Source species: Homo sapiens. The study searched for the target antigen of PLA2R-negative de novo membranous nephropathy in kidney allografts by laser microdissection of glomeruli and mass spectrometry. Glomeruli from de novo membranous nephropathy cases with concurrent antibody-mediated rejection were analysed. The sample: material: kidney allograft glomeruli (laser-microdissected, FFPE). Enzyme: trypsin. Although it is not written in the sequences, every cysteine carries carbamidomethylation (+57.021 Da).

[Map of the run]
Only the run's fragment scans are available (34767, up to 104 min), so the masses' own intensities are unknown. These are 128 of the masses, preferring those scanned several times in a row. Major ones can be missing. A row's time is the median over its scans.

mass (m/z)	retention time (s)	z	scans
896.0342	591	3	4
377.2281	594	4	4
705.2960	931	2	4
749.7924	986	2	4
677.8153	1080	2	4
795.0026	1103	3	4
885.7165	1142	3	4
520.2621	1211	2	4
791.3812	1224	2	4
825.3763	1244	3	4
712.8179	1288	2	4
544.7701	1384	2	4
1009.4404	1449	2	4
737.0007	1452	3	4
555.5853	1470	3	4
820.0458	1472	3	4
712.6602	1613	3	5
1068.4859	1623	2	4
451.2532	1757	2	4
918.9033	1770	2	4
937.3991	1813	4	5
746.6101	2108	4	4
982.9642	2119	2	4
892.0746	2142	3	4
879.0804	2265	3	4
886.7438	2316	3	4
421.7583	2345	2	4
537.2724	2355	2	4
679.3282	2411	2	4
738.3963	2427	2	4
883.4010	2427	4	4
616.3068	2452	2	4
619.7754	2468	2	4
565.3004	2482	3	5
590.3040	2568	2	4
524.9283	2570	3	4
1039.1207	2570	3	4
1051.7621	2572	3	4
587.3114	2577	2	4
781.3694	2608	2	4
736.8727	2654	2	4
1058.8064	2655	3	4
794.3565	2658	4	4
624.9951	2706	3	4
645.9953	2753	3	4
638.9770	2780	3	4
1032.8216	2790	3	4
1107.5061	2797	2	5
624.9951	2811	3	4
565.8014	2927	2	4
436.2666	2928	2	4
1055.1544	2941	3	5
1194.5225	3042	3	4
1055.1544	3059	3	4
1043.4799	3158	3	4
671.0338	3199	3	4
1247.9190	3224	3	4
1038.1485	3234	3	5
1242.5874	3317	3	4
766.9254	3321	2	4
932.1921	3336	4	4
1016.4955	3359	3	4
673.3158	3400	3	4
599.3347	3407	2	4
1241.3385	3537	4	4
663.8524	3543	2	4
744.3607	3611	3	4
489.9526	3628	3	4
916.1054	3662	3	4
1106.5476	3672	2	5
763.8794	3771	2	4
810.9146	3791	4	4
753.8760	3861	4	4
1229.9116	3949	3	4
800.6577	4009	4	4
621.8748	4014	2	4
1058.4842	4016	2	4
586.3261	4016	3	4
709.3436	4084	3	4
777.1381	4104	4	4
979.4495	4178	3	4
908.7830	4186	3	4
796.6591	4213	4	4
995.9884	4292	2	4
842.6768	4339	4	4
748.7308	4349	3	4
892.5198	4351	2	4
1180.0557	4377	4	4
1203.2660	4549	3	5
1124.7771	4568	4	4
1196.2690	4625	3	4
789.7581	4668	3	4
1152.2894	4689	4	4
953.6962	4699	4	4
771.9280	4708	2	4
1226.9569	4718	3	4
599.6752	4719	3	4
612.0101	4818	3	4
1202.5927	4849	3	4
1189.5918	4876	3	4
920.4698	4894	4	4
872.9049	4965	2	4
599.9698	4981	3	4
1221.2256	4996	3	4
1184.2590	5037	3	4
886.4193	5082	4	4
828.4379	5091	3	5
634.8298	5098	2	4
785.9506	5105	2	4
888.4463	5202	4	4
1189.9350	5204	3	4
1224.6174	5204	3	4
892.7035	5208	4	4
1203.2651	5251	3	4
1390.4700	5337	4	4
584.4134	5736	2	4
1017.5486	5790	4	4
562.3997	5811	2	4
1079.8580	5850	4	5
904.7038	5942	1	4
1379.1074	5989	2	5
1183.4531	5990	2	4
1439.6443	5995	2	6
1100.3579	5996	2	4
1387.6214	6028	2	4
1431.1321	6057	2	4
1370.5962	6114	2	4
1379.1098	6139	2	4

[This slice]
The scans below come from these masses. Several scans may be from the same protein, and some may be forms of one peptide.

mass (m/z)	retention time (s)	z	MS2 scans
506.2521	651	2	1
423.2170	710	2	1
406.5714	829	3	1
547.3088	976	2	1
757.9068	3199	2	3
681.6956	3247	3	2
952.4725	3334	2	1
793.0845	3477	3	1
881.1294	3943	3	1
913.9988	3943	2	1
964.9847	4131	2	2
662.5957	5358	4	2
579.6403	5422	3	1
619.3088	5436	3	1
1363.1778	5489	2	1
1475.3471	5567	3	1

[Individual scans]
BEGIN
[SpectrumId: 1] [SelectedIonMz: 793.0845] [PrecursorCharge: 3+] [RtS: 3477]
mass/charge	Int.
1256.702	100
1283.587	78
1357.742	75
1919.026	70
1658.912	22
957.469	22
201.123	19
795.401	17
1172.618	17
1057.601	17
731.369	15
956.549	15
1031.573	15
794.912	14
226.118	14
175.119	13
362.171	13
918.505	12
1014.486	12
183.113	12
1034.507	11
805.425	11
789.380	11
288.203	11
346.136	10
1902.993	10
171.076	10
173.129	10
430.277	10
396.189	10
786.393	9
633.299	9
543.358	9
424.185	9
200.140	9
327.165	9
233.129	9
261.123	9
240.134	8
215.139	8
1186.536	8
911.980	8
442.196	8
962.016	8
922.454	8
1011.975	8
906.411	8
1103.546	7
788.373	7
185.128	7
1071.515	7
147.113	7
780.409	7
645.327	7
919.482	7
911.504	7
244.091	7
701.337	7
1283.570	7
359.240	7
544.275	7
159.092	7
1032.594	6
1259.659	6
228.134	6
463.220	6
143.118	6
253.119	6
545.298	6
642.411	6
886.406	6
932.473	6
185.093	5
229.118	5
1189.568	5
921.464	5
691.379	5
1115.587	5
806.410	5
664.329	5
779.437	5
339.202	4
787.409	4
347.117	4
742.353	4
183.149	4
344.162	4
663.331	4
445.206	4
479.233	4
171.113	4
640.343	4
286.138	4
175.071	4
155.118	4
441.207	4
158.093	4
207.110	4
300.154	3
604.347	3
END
Peptide candidates:
- LSGSNPYTTVTPQIINSK[+14.0157]WEK - probable
From: Alpha-actinin-4 (ACTN4, O43707)
Ion assignments:
1256.702: y10+
1357.742: y11+
1919.026: y16+
1658.912: y14+
201.123: b2+
362.171: internal PYT
918.505: y7+
183.113: b2-H2O+
805.425: y6+
346.136: internal SGSN
173.129: a2+
327.165: b4-H2O+
240.134: b3-H2O+
442.196: b5-NH3+
1103.546: b11-H2O+
147.113: y1+
911.504: y15++
159.092: immonium W
463.220: internal PYTT
691.379: y5+
779.437: y13++
339.202: internal PQI
787.409: p-NH3+++
344.162: internal PYT-H2O
663.331: internal PYTTVT
445.206: y3-NH3+
441.207: b5-H2O+
604.347: y4+

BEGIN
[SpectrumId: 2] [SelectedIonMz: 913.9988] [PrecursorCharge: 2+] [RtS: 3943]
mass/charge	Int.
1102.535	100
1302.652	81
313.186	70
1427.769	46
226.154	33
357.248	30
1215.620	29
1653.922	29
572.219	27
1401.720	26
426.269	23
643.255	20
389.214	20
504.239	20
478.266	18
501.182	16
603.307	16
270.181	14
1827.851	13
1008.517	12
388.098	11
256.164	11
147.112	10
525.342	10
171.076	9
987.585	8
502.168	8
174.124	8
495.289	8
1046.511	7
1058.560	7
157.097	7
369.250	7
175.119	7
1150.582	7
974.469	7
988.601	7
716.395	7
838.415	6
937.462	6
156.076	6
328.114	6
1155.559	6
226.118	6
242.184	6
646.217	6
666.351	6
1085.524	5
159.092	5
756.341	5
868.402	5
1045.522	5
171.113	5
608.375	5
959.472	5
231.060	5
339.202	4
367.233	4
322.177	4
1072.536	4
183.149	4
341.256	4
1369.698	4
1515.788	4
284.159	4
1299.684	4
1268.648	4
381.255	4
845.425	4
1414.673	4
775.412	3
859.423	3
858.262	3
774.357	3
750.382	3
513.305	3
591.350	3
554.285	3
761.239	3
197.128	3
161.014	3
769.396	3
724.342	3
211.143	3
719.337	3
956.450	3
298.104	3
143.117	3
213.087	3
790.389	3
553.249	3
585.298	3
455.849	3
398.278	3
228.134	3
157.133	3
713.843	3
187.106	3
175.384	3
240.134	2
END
Peptide candidates:
- GVK[+27.9949]LVSIGAEEIVDGNAK - probable
From: Alpha-actinin-4 (ACTN4, O43707)
Ion assignments:
1102.535: y11+
1302.652: y13+
313.186: b3+
1215.620: y12+
1401.720: y14+
426.269: b4+
389.214: y4+
504.239: y5+
603.307: y6+
270.181: internal K[+27.9949]L
256.164: internal VK[+27.9949]
147.112: y1+
525.342: b5+
157.097: b2+
369.250: internal VK[+27.9949]L
974.469: y9+
716.395: y7+
242.184: internal K[+27.9949]L-CO
1045.522: y10+
171.113: internal IG
845.425: y8+
143.117: internal IG-CO
585.298: y6-H2O+
398.278: a4+
187.106: internal VS

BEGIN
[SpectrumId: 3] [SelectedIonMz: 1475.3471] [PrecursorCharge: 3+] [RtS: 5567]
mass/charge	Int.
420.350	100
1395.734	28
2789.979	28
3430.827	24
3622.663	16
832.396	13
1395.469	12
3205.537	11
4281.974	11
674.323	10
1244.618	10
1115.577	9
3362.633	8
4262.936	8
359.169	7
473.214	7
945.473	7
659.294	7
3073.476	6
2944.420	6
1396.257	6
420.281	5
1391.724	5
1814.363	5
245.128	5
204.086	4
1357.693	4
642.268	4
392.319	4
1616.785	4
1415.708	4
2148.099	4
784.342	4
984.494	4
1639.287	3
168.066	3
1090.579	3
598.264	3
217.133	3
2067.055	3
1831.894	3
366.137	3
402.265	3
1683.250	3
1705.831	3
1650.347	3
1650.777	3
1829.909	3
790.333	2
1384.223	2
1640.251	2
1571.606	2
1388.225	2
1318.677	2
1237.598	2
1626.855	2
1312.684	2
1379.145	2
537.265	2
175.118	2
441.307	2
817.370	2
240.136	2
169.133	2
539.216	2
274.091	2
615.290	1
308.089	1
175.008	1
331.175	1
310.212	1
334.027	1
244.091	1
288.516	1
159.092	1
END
Peptide candidates:
- AAPFNNWMESAMEDLQDM[+15.9949]FIVHTIEEIEGLISAHDQFK via the M+1 peak - possible
- AAPFNNWMESAM[+15.9949]EDLQDMFIVHTIEEIEGLISAHDQFK via the M+1 peak - unlikely
- AAPFNNWM[+15.9949]ESAMEDLQDMFIVHTIEEIEGLISAHDQFK via the M+1 peak - unlikely
- AAPFNNWMESAMEDLQ[+0.9840]DM[+15.9949]FIVHTIEEIEGLISAHDQFK - unlikely
From: Alpha-actinin-4 (ACTN4, O43707)
Ion assignments for the first candidate:
3622.663: y31+
832.396: y7+
674.323: y5+
1244.618: y11+
1115.577: y10+
3362.633: y29+
4262.936: y36-H2O+
359.169: internal PFN
473.214: internal PFNN
945.473: y8+
659.294: internal PFNNW
3073.476: y26+
2944.420: y25+
1357.693: y12+
784.342: b7-NH3+
598.264: b6-NH3+
1683.250: b29++
1829.909: y16+
790.333: internal PFNNWM
537.265: y4+
240.136: b3+
615.290: b6+
159.092: immonium W

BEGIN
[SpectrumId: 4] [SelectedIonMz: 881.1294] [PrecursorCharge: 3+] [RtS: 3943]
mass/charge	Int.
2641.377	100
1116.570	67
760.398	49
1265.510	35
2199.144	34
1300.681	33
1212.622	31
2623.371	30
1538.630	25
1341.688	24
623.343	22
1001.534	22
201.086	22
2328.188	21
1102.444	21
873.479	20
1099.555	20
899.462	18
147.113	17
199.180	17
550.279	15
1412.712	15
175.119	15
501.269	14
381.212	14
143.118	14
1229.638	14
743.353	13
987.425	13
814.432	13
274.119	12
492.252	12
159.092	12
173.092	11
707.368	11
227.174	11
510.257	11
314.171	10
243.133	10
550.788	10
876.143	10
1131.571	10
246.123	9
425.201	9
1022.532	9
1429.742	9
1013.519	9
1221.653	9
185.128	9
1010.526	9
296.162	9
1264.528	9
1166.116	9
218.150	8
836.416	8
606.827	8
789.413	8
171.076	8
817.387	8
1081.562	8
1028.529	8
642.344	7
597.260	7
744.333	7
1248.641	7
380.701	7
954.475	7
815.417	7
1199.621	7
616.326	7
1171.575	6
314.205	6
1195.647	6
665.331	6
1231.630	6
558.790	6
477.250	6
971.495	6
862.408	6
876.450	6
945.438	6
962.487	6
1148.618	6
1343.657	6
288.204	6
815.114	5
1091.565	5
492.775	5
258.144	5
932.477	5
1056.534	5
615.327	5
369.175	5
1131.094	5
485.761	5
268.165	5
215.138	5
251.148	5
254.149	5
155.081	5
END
Peptide candidates:
- EALEKTEK[+42.0106]QLEAIDQLHLEYAK - probable
From: Alpha-actinin-4 (ACTN4, O43707)
Ion assignments:
2641.377: p+
1116.570: y9+
760.398: y6+
2199.144: y18+
1300.681: y11+
1212.622: b20++
1341.688: b11+
623.343: y5+
1001.534: y8+
201.086: b2+
2328.188: y19+
873.479: y7+
1099.555: b9+
147.113: y1+
550.279: b9++
1412.712: b12+
501.269: y8++
381.212: y3+
143.118: immonium K(ac)
1229.638: y10+
814.432: y20+++
492.252: y4-H2O+
173.092: a2+
510.257: y4+
314.171: b3+
243.133: internal LE
425.201: b4-H2O+
1429.742: y12+
185.128: internal AL
296.162: b3-H2O+
218.150: y2+
606.827: b10++
1081.562: b9-H2O+
642.344: y11-NH3++
380.701: y6++
954.475: b8-NH3+
558.790: y9++
477.250: b8-H2O++
971.495: b8+
876.450: b15-NH3++
1091.565: y18-NH3++
258.144: internal EK
932.477: b16-H2O++
615.327: y10++
1131.094: b19++
215.138: internal LE-CO
251.148: internal LH

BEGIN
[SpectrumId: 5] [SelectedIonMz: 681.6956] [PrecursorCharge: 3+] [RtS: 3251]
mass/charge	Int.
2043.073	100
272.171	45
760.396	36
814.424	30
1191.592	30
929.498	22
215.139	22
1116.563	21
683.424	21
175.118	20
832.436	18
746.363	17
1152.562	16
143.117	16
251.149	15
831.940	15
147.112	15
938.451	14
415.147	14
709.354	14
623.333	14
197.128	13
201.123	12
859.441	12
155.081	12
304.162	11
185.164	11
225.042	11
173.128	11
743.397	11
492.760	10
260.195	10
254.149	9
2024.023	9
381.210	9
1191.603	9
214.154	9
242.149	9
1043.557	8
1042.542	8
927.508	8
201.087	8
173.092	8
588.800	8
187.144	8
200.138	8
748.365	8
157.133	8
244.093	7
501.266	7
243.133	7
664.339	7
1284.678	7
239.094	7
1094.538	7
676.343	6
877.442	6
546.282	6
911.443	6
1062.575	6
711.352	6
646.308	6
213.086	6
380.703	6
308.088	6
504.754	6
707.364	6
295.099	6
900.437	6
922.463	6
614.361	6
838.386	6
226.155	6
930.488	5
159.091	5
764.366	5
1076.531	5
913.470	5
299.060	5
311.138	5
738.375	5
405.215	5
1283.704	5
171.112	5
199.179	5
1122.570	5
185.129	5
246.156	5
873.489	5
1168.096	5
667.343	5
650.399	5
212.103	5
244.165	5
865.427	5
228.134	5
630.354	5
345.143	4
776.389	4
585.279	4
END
Against scan 4, this peptide measures about 598.30 Da lighter. The peaks in common include that scan's y1+, y3+, y5+, y6+, y6++, y7+ and y9+. Shifted by that mass, divided by the ion's charge: scan 4's b11+ to 743.397 (b6+ here), b12+ to 814.424 (b7+ here), b19++ to 831.940 (b14++ here), b20++ to 913.470 (b15++ here).
Peptide candidates:
- TEK[+14.0157]QLEAIDQLHLEYAK - probable
From: Alpha-actinin-4 (ACTN4, O43707)
Ion assignments:
2043.073: p+
760.396: y6+
814.424: b7+
1116.563: y9+
832.436: b14++ iso1
831.940: b14++
147.112: y1+
623.333: y5+
201.123: y2-NH3+
743.397: b6+
492.760: y8-NH3++
381.210: y3+
1042.542: b9+
927.508: b8+
200.138: y2-H2O+
501.266: b4+
213.086: b2-H2O+
380.703: y6++
614.361: b5+
913.470: b15++
1283.704: b11+
873.489: y7+

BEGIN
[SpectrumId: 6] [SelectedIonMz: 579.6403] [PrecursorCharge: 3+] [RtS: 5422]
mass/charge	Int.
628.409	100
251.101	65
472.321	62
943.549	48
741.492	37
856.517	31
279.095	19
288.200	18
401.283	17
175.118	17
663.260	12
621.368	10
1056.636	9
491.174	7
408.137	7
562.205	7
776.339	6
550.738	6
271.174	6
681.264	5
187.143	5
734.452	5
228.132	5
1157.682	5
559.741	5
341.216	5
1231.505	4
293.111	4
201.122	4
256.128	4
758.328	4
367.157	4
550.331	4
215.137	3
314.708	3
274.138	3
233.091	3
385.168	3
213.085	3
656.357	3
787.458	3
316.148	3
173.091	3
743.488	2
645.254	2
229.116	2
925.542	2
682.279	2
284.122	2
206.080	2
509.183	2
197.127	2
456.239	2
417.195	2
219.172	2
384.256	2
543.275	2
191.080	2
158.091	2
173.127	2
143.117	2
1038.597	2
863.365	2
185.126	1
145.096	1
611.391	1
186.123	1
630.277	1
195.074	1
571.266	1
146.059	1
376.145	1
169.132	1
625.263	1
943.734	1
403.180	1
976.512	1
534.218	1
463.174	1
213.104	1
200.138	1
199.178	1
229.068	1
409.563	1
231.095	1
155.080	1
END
Peptide candidates:
- DYETATLSDIK[+27.9949]ALIR - probable
From: Alpha-actinin-4 (ACTN4, O43707)
Ion assignments:
628.409: y5+
251.101: a2+
472.321: y4+
943.549: y8+
741.492: y6+
856.517: y7+
279.095: b2+
288.200: y2+
401.283: y3+
175.118: y1+
663.260: b6-H2O+
1056.636: y9+
491.174: b4-H2O+
408.137: b3+
562.205: b5-H2O+
776.339: b7-H2O+
271.174: y2-NH3+
681.264: b6+
187.143: internal TL-CO
228.132: internal K[+27.9949]A
1157.682: y10+
341.216: internal IK[+27.9949]A
293.111: internal YE
201.122: internal LS
256.128: internal TAT-H2O
215.137: internal TL
314.708: y5++
274.138: internal TAT
213.085: internal ET-H2O
316.148: internal LSD
173.091: internal TA
229.116: internal DI
925.542: y8-H2O+
509.183: b4+
197.127: internal TL-H2O
456.239: internal DIK[+27.9949]A
417.195: internal TLSD
384.256: y3-NH3+
158.091: y1-NH3+
173.127: internal LS-CO
863.365: b8-H2O+
185.126: internal AL
145.096: internal TA-CO
403.180: internal ETAT
200.138: internal K[+27.9949]A-CO
231.095: internal ET
155.080: internal TA-H2O

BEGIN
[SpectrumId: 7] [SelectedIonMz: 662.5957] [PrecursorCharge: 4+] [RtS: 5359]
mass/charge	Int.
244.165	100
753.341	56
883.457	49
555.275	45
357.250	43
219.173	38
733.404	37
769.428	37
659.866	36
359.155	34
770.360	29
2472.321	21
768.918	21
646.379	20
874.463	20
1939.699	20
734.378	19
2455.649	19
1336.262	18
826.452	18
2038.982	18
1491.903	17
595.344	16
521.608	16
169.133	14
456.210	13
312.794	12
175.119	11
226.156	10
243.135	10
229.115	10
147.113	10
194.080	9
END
Peptide candidates:
- KDDPVTNLNNAFEVAEK[+14.0157]YLDIPK - possible
- KDDPVTNLNNAFEVAE[+14.0157]KYLDIPK - unlikely
- KDDPVTNLNNAFEVAEKYLD[+14.0157]IPK - unlikely
The doubt is over which residue is modified.
From: Alpha-actinin-4 (ACTN4, O43707)
Ion assignments for the first candidate:
244.165: y2+
753.341: b7-NH3+
883.457: b8+
555.275: b5+
357.250: y3+
733.404: y12++
659.866: y11++
359.155: b3+
770.360: b7+
768.918: y13++
595.344: y10++
456.210: b4+
226.156: y2-H2O+
147.113: y1+

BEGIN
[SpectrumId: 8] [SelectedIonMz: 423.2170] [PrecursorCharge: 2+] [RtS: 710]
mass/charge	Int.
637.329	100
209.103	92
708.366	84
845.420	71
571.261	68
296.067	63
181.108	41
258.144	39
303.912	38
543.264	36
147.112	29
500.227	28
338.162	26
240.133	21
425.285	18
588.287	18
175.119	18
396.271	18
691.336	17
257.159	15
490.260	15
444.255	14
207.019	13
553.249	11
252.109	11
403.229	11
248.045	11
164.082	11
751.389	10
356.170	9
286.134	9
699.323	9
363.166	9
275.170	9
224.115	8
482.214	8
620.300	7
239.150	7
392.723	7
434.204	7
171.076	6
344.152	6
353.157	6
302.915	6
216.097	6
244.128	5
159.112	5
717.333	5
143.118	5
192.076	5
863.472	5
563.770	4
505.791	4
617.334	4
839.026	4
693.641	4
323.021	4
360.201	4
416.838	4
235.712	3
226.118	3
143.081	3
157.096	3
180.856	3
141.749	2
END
Peptide candidates:
- HAFSGAQK - confident
From: Alpha-actinin-4 (ACTN4, O43707) (or a close relative)
Ion assignments:
637.329: y6+
209.103: b2+
708.366: y7+
845.420: p+
571.261: b6+
181.108: a2+
258.144: y2-NH3+
543.264: a6+
147.112: y1+
500.227: b5+
338.162: b3-H2O+
691.336: y7-NH3+
257.159: y2-H2O+
490.260: y5+
553.249: b6-H2O+
403.229: y4+
356.170: b3+
286.134: b6++
699.323: b7+
363.166: internal AFSG
275.170: y2+
482.214: b5-H2O+
620.300: y6-NH3+
344.152: internal SGAQ
216.097: internal SGA

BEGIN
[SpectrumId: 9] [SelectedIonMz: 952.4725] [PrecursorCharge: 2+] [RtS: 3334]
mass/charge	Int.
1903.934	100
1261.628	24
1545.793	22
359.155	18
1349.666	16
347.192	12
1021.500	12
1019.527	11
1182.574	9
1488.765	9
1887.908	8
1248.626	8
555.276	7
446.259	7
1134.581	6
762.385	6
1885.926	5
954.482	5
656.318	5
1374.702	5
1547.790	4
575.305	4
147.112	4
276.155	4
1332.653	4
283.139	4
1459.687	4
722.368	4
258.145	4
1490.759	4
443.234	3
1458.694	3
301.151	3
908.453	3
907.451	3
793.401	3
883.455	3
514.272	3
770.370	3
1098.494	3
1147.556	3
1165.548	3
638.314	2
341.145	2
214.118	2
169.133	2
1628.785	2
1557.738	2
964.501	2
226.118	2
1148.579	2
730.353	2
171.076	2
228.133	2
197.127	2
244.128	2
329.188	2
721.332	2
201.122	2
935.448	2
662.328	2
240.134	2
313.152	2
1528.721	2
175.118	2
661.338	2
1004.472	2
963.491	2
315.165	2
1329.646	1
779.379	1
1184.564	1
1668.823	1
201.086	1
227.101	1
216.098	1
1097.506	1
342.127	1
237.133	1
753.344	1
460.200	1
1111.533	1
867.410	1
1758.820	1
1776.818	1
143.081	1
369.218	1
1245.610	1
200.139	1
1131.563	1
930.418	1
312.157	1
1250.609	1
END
Peptide candidates:
- KDDPVTNLNNAFEVAEK - confident
From: Alpha-actinin-4 (ACTN4, O43707)
Ion assignments:
1903.934: p+
1545.793: y14+
359.155: b3+
1349.666: y12+
347.192: y3+
1021.500: y9+
1182.574: b11+
1248.626: y11+
555.276: b5+
446.259: y4+
1134.581: y10+
656.318: b6+
575.305: y5+
147.112: y1+
276.155: y2+
1332.653: y12-NH3+
1459.687: b13+ iso1
722.368: y6+
258.145: y2-H2O+
1458.694: b13+
908.453: y8+ iso1
907.451: y8+
793.401: y7+
883.455: b8+
770.370: b7+
1165.548: b11-NH3+
638.314: b6-H2O+
341.145: b3-H2O+
169.133: internal PV-CO
1628.785: b15+
1557.738: b14+
226.118: b2-H2O+
228.133: internal NL
197.127: internal PV
244.128: b2+
329.188: y3-H2O+
721.332: b13-NH3++
201.122: internal VT
1004.472: y9-NH3+
315.165: internal VTN
1329.646: b12+
779.379: b14++
201.086: internal AE
227.101: b2-NH3+
216.098: internal TN
342.127: b3-NH3+
753.344: b7-NH3+
1111.533: b10+
1758.820: y16-NH3+
200.139: internal NL-CO
312.157: internal DPV

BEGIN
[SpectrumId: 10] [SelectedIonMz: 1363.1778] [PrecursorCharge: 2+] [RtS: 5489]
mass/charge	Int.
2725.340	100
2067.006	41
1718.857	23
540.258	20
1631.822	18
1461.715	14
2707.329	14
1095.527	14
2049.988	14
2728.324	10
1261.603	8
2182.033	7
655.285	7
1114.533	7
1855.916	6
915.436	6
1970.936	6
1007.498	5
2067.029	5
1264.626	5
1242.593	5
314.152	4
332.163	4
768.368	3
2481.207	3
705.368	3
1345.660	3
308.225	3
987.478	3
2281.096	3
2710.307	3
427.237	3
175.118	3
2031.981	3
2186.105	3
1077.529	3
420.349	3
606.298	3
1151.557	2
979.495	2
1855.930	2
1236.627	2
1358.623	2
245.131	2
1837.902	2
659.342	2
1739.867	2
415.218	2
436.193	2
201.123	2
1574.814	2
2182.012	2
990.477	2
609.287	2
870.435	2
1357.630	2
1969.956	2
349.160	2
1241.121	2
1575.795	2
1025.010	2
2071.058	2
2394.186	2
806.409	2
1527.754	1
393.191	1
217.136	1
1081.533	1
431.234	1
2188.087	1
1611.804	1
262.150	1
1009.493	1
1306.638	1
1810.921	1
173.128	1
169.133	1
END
Peptide candidates:
- IMSLVDPNHSGLVTFQAFIDFMSR - confident
From: Alpha-actinin-4 (ACTN4, O43707)
Ion assignments:
2725.340: p+
2067.006: y18+
1718.857: y15+
540.258: y4+
1631.822: y14+
1461.715: y12+
2049.988: y18-NH3+
1261.603: y10+
2182.033: y19+
655.285: y5+
1114.533: y9+
1855.916: y16+
915.436: y7+
1007.498: b9+
1264.626: b12+
314.152: b3-H2O+
332.163: b3+
768.368: y6+
2481.207: y22+
2281.096: y20+
427.237: b4-H2O+
175.118: y1+
2186.105: b20+
606.298: internal PNHSGL
1151.557: b11+
979.495: b18++
245.131: b2+
1837.902: y16-H2O+
659.342: b6+
1739.867: b16+
415.218: internal SLVD
436.193: internal PNHS
201.123: internal SL
1574.814: y13+
990.477: b9-NH3+
870.435: b8+
1969.956: y17+
349.160: internal PNH
1241.121: y22++
1025.010: y18-H2O++
2071.058: b19+
2394.186: y21+
806.409: b15++
393.191: y3+
217.136: a2+
431.234: internal MSLV
1611.804: b15+
262.150: y2+
1306.638: y23++
1810.921: b17+
173.128: internal SL-CO

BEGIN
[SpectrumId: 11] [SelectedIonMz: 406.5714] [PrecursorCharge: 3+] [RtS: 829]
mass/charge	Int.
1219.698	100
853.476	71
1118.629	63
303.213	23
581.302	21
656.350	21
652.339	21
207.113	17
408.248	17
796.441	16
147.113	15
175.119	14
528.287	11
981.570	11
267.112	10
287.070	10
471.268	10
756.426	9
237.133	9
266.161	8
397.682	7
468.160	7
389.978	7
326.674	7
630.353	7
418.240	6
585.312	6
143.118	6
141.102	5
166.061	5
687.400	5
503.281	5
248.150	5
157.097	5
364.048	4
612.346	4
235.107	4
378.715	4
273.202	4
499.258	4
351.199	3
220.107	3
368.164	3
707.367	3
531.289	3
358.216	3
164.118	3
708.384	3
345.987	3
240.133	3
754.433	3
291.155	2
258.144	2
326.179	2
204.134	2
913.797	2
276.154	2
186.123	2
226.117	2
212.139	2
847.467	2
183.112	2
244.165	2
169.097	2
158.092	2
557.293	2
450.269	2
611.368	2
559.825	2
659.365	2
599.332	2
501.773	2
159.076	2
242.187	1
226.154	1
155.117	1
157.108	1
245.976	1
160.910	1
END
Peptide candidates:
- VHKPPK[+27.9949]VQEK - probable
From: Alpha-actinin-4 (ACTN4, O43707)
Ion assignments:
853.476: y7+
1118.629: y9+
147.113: y1+
981.570: y8+
756.426: y6+
237.133: b2+
418.240: y7-H2O++
503.281: y4+
378.715: y6++
351.199: internal PPK[+27.9949]
707.367: internal PPK[+27.9949]VQE
358.216: b6++
258.144: y2-H2O+
276.154: y2+
450.269: internal PPK[+27.9949]V
559.825: y9++
659.365: y5+

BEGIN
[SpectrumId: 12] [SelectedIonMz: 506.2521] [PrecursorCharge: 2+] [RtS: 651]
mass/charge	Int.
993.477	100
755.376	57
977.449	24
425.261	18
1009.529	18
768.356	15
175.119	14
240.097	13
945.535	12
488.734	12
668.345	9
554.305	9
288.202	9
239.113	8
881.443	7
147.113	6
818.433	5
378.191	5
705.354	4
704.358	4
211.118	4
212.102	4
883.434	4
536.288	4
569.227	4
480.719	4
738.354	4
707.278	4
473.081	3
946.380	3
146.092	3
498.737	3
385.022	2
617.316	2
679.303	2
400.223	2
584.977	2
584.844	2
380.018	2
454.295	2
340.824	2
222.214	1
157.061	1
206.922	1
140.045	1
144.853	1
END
Peptide candidates:
- QQSNEHLR - confident
From: Alpha-actinin-4 (ACTN4, O43707)
Ion assignments:
755.376: y6+
425.261: y3+
175.119: y1+
240.097: b2-NH3+
668.345: y5+
554.305: y4+
288.202: y2+
239.113: b2-H2O+
378.191: y6++
883.434: y7+
536.288: y4-H2O+
569.227: b5-H2O+
738.354: y6-NH3+
707.278: b6-NH3+

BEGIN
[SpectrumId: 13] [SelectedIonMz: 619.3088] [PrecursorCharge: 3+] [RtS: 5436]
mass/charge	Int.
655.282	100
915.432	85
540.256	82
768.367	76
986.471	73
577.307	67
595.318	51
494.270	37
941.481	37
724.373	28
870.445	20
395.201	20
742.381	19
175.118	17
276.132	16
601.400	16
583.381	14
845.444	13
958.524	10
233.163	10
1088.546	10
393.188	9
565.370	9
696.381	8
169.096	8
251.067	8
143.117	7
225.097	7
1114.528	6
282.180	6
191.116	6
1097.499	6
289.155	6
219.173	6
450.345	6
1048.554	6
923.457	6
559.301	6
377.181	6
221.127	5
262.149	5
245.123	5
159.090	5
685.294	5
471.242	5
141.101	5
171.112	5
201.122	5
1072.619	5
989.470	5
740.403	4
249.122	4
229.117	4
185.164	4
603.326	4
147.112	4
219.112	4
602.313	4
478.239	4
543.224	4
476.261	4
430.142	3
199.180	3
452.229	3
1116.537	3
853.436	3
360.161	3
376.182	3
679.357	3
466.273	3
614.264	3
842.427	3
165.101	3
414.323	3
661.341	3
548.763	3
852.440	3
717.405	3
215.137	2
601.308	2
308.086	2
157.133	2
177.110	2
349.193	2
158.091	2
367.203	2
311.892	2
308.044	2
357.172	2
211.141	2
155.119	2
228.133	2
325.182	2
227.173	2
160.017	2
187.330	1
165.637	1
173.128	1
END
Relative to scan 10, the neutral mass is about 869.44 Da lighter. Shared peaks include scan 10's y1+, y2+, y3+, y4+, y5+, y6+, y7+ and y9+. Moved by the same mass: scan 10's b15+ to 742.381 (b7+ here), b16+ to 870.445 (b8+ here), b17+ to 941.481 (b9+ here), y16+ to 986.471 (y8+ here).
Peptide candidates:
- HSGLVTFQAFIDFMSR - confident
From: Alpha-actinin-4 (ACTN4, O43707)
Ion assignments:
655.282: y5+
915.432: y7+
540.256: y4+
768.367: y6+
986.471: y8+
577.307: b6-H2O+
595.318: b6+
494.270: b5+
941.481: b9+
724.373: b7-H2O+
870.445: b8+
395.201: b4+
742.381: b7+
175.118: y1+
276.132: internal FQ
1088.546: b10+
393.188: y3+
143.117: internal GL-CO
225.097: b2+
1114.528: y9+
191.116: internal AF-CO
1097.499: y9-NH3+
289.155: b6-H2O++
377.181: internal TFQ
221.127: internal TF-CO
262.149: y2+
245.123: y2-NH3+
471.242: b9++
171.112: internal GL
201.122: internal VT
249.122: internal TF
229.117: internal ID
219.112: internal AF
476.261: b5-H2O+
376.182: internal FID
466.273: a5+
548.763: y9-H2O++
158.091: y1-NH3+
173.128: internal VT-CO

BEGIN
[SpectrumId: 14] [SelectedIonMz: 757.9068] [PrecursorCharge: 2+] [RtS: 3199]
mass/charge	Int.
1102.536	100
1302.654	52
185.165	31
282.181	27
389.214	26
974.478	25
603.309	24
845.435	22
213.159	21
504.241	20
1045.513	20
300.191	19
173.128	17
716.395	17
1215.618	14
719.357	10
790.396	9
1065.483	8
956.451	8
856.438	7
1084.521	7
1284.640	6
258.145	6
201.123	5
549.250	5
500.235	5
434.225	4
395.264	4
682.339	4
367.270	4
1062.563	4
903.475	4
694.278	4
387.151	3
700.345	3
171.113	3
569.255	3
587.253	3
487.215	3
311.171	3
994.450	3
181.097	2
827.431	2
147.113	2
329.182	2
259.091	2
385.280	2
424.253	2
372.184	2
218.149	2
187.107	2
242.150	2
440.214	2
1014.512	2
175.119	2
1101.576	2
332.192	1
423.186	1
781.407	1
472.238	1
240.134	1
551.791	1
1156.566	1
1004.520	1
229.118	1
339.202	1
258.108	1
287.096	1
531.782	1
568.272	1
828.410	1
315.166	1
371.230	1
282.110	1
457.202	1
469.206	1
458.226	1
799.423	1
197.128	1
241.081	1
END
Compared with scan 2, the neutral mass is about 312.18 Da lighter. Recurring here: that scan's y6+, y7+, y8+, y9+, y10+, y11+, y12+ and y13+. Moved by the same mass: scan 2's b5+ to 213.159 (b2+ here).
Peptide candidates:
- LVSIGAEEIVDGNAK - confident
From: Alpha-actinin-4 (ACTN4, O43707)
Ion assignments:
1102.536: y11+
1302.654: y13+
185.165: a2+
282.181: b3-H2O+
389.214: y4+
974.478: y9+
603.309: y6+
845.435: y8+
213.159: b2+
504.241: y5+
1045.513: y10+
300.191: b3+
716.395: y7+
1215.618: y12+
1084.521: y11-H2O+
1284.640: y13-H2O+
258.145: internal SIG
201.123: y2-NH3+
395.264: b4-H2O+
387.151: internal GAEE
171.113: internal IG
487.215: y5-NH3+
827.431: y8-H2O+
147.113: y1+
329.182: internal SIGA
259.091: internal EE
372.184: y4-NH3+
218.149: y2+
187.107: internal VS
242.150: internal IGA
332.192: y3+
781.407: b8-H2O+
240.134: internal SIG-H2O
258.108: internal GAE
287.096: internal DGN
828.410: y8-NH3+
315.166: y3-NH3+
799.423: b8+
241.081: internal EE-H2O

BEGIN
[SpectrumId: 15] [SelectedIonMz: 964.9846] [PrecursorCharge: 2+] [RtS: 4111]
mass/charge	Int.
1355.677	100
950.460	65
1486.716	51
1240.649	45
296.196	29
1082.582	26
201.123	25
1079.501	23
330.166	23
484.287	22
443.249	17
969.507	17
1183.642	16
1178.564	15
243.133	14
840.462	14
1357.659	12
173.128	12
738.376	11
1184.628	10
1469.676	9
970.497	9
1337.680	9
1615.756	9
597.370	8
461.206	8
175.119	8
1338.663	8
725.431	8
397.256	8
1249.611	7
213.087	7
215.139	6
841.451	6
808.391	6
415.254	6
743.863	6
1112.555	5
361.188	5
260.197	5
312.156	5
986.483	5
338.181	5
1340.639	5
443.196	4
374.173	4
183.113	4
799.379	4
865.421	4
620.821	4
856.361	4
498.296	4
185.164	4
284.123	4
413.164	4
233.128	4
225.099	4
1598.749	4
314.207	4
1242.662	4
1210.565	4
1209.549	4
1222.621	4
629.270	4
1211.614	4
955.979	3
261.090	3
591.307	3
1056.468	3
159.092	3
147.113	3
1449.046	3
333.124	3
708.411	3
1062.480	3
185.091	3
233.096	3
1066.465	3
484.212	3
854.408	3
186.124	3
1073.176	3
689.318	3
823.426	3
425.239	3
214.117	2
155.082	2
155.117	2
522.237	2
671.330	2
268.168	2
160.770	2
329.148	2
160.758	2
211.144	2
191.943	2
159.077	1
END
Peptide candidates:
- ISIEMN[+0.9840]GTLEDQLSHLK - confident
From: Alpha-actinin-4 (ACTN4, O43707)
Ion assignments:
1355.677: y12+
1486.716: y13+
1240.649: y11+
296.196: b3-H2O+
1082.582: y9+
201.123: b2+
330.166: internal SIE
484.287: y4+
443.249: b4+
969.507: y8+
1183.642: y10+
243.133: internal IE
840.462: y7+
173.128: a2+
1469.676: y13-NH3+
1337.680: y12-H2O+
1615.756: y14+
597.370: y5+
461.206: internal SIEM
1338.663: y12-NH3+
725.431: y6+
397.256: y3+
215.139: internal TL
808.391: y14++
415.254: a4+
743.863: y13++
260.197: y2+
312.156: internal SIE-H2O
338.181: internal LSH
374.173: internal IEM
183.113: b2-H2O+
799.379: y14-H2O++
620.821: y11++
225.099: internal SH
1598.749: y14-NH3+
314.207: b3+
955.979: p-H2O++
261.090: internal EM
147.113: y1+
708.411: y6-NH3+
233.096: internal EM-CO
689.318: b6+
823.426: y7-NH3+
425.239: b4-H2O+
159.077: internal GT

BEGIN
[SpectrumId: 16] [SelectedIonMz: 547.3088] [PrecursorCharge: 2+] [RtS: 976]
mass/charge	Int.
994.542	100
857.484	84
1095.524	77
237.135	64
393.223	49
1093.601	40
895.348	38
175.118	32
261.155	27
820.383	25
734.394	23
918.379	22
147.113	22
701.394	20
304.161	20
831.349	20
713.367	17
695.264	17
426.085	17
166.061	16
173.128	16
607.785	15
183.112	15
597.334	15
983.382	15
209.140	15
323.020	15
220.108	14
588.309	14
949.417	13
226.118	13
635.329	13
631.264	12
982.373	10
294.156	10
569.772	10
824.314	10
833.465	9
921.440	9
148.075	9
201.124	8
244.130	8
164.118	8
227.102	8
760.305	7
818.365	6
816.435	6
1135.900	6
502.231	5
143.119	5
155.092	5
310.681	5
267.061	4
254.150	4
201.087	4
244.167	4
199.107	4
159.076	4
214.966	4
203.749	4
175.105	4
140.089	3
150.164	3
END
Peptide candidates:
- VHK[+27.9949]INNVNK - probable
From: Alpha-actinin-4 (ACTN4, O43707)
Ion assignments:
994.542: y8+
857.484: y7+
237.135: b2+
393.223: b3+
261.155: y2+
734.394: b6+
147.113: y1+
701.394: y6+
209.140: a2+
588.309: y5+
294.156: internal HK[+27.9949]
833.465: b7+
244.130: y2-NH3+
816.435: b7-NH3+
310.681: b5++

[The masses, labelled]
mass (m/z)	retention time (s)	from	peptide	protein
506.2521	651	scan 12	QQSNEHLR	ACTN4
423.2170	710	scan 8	HAFSGAQK	ACTN4 (or a close relative)
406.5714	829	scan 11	VHKPPK[+27.9949]VQEK	ACTN4
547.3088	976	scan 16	VHK[+27.9949]INNVNK	ACTN4
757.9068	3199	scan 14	LVSIGAEEIVDGNAK	ACTN4
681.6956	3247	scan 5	TEK[+14.0157]QLEAIDQLHLEYAK	ACTN4
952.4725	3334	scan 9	KDDPVTNLNNAFEVAEK	ACTN4
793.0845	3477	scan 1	LSGSNPYTTVTPQIINSK[+14.0157]WEK	ACTN4
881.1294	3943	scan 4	EALEKTEK[+42.0106]QLEAIDQLHLEYAK	ACTN4
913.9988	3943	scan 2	GVK[+27.9949]LVSIGAEEIVDGNAK	ACTN4
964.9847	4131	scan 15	ISIEMN[+0.9840]GTLEDQLSHLK	ACTN4
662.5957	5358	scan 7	KDDPVTNLNNAFEVAEK[+14.0157]YLDIPK (site uncertain)	ACTN4
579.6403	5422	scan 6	DYETATLSDIK[+27.9949]ALIR	ACTN4
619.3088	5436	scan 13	HSGLVTFQAFIDFMSR	ACTN4
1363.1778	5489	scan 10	IMSLVDPNHSGLVTFQAFIDFMSR	ACTN4
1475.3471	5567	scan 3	AAPFNNWMESAMEDLQDM[+15.9949]FIVHTIEEIEGLISAHDQFK via the M+1 peak (modification uncertain)	ACTN4

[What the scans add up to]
- Scans 1, 2, 3, 4, 5, 6, 7, 8, 9, 10, 11, 12, 13, 14, 15 and 16: 16 peptides of Alpha-actinin-4 (ACTN4, O43707). These scans cover residues 106-114, 123-140, 217-239, 266-273, 341-350, 440-454, 514-535, 537-574, 605-625, 644-651, 675-691 and 814-837 of its 911 residues. 1 of the peptides could also come from a close relative.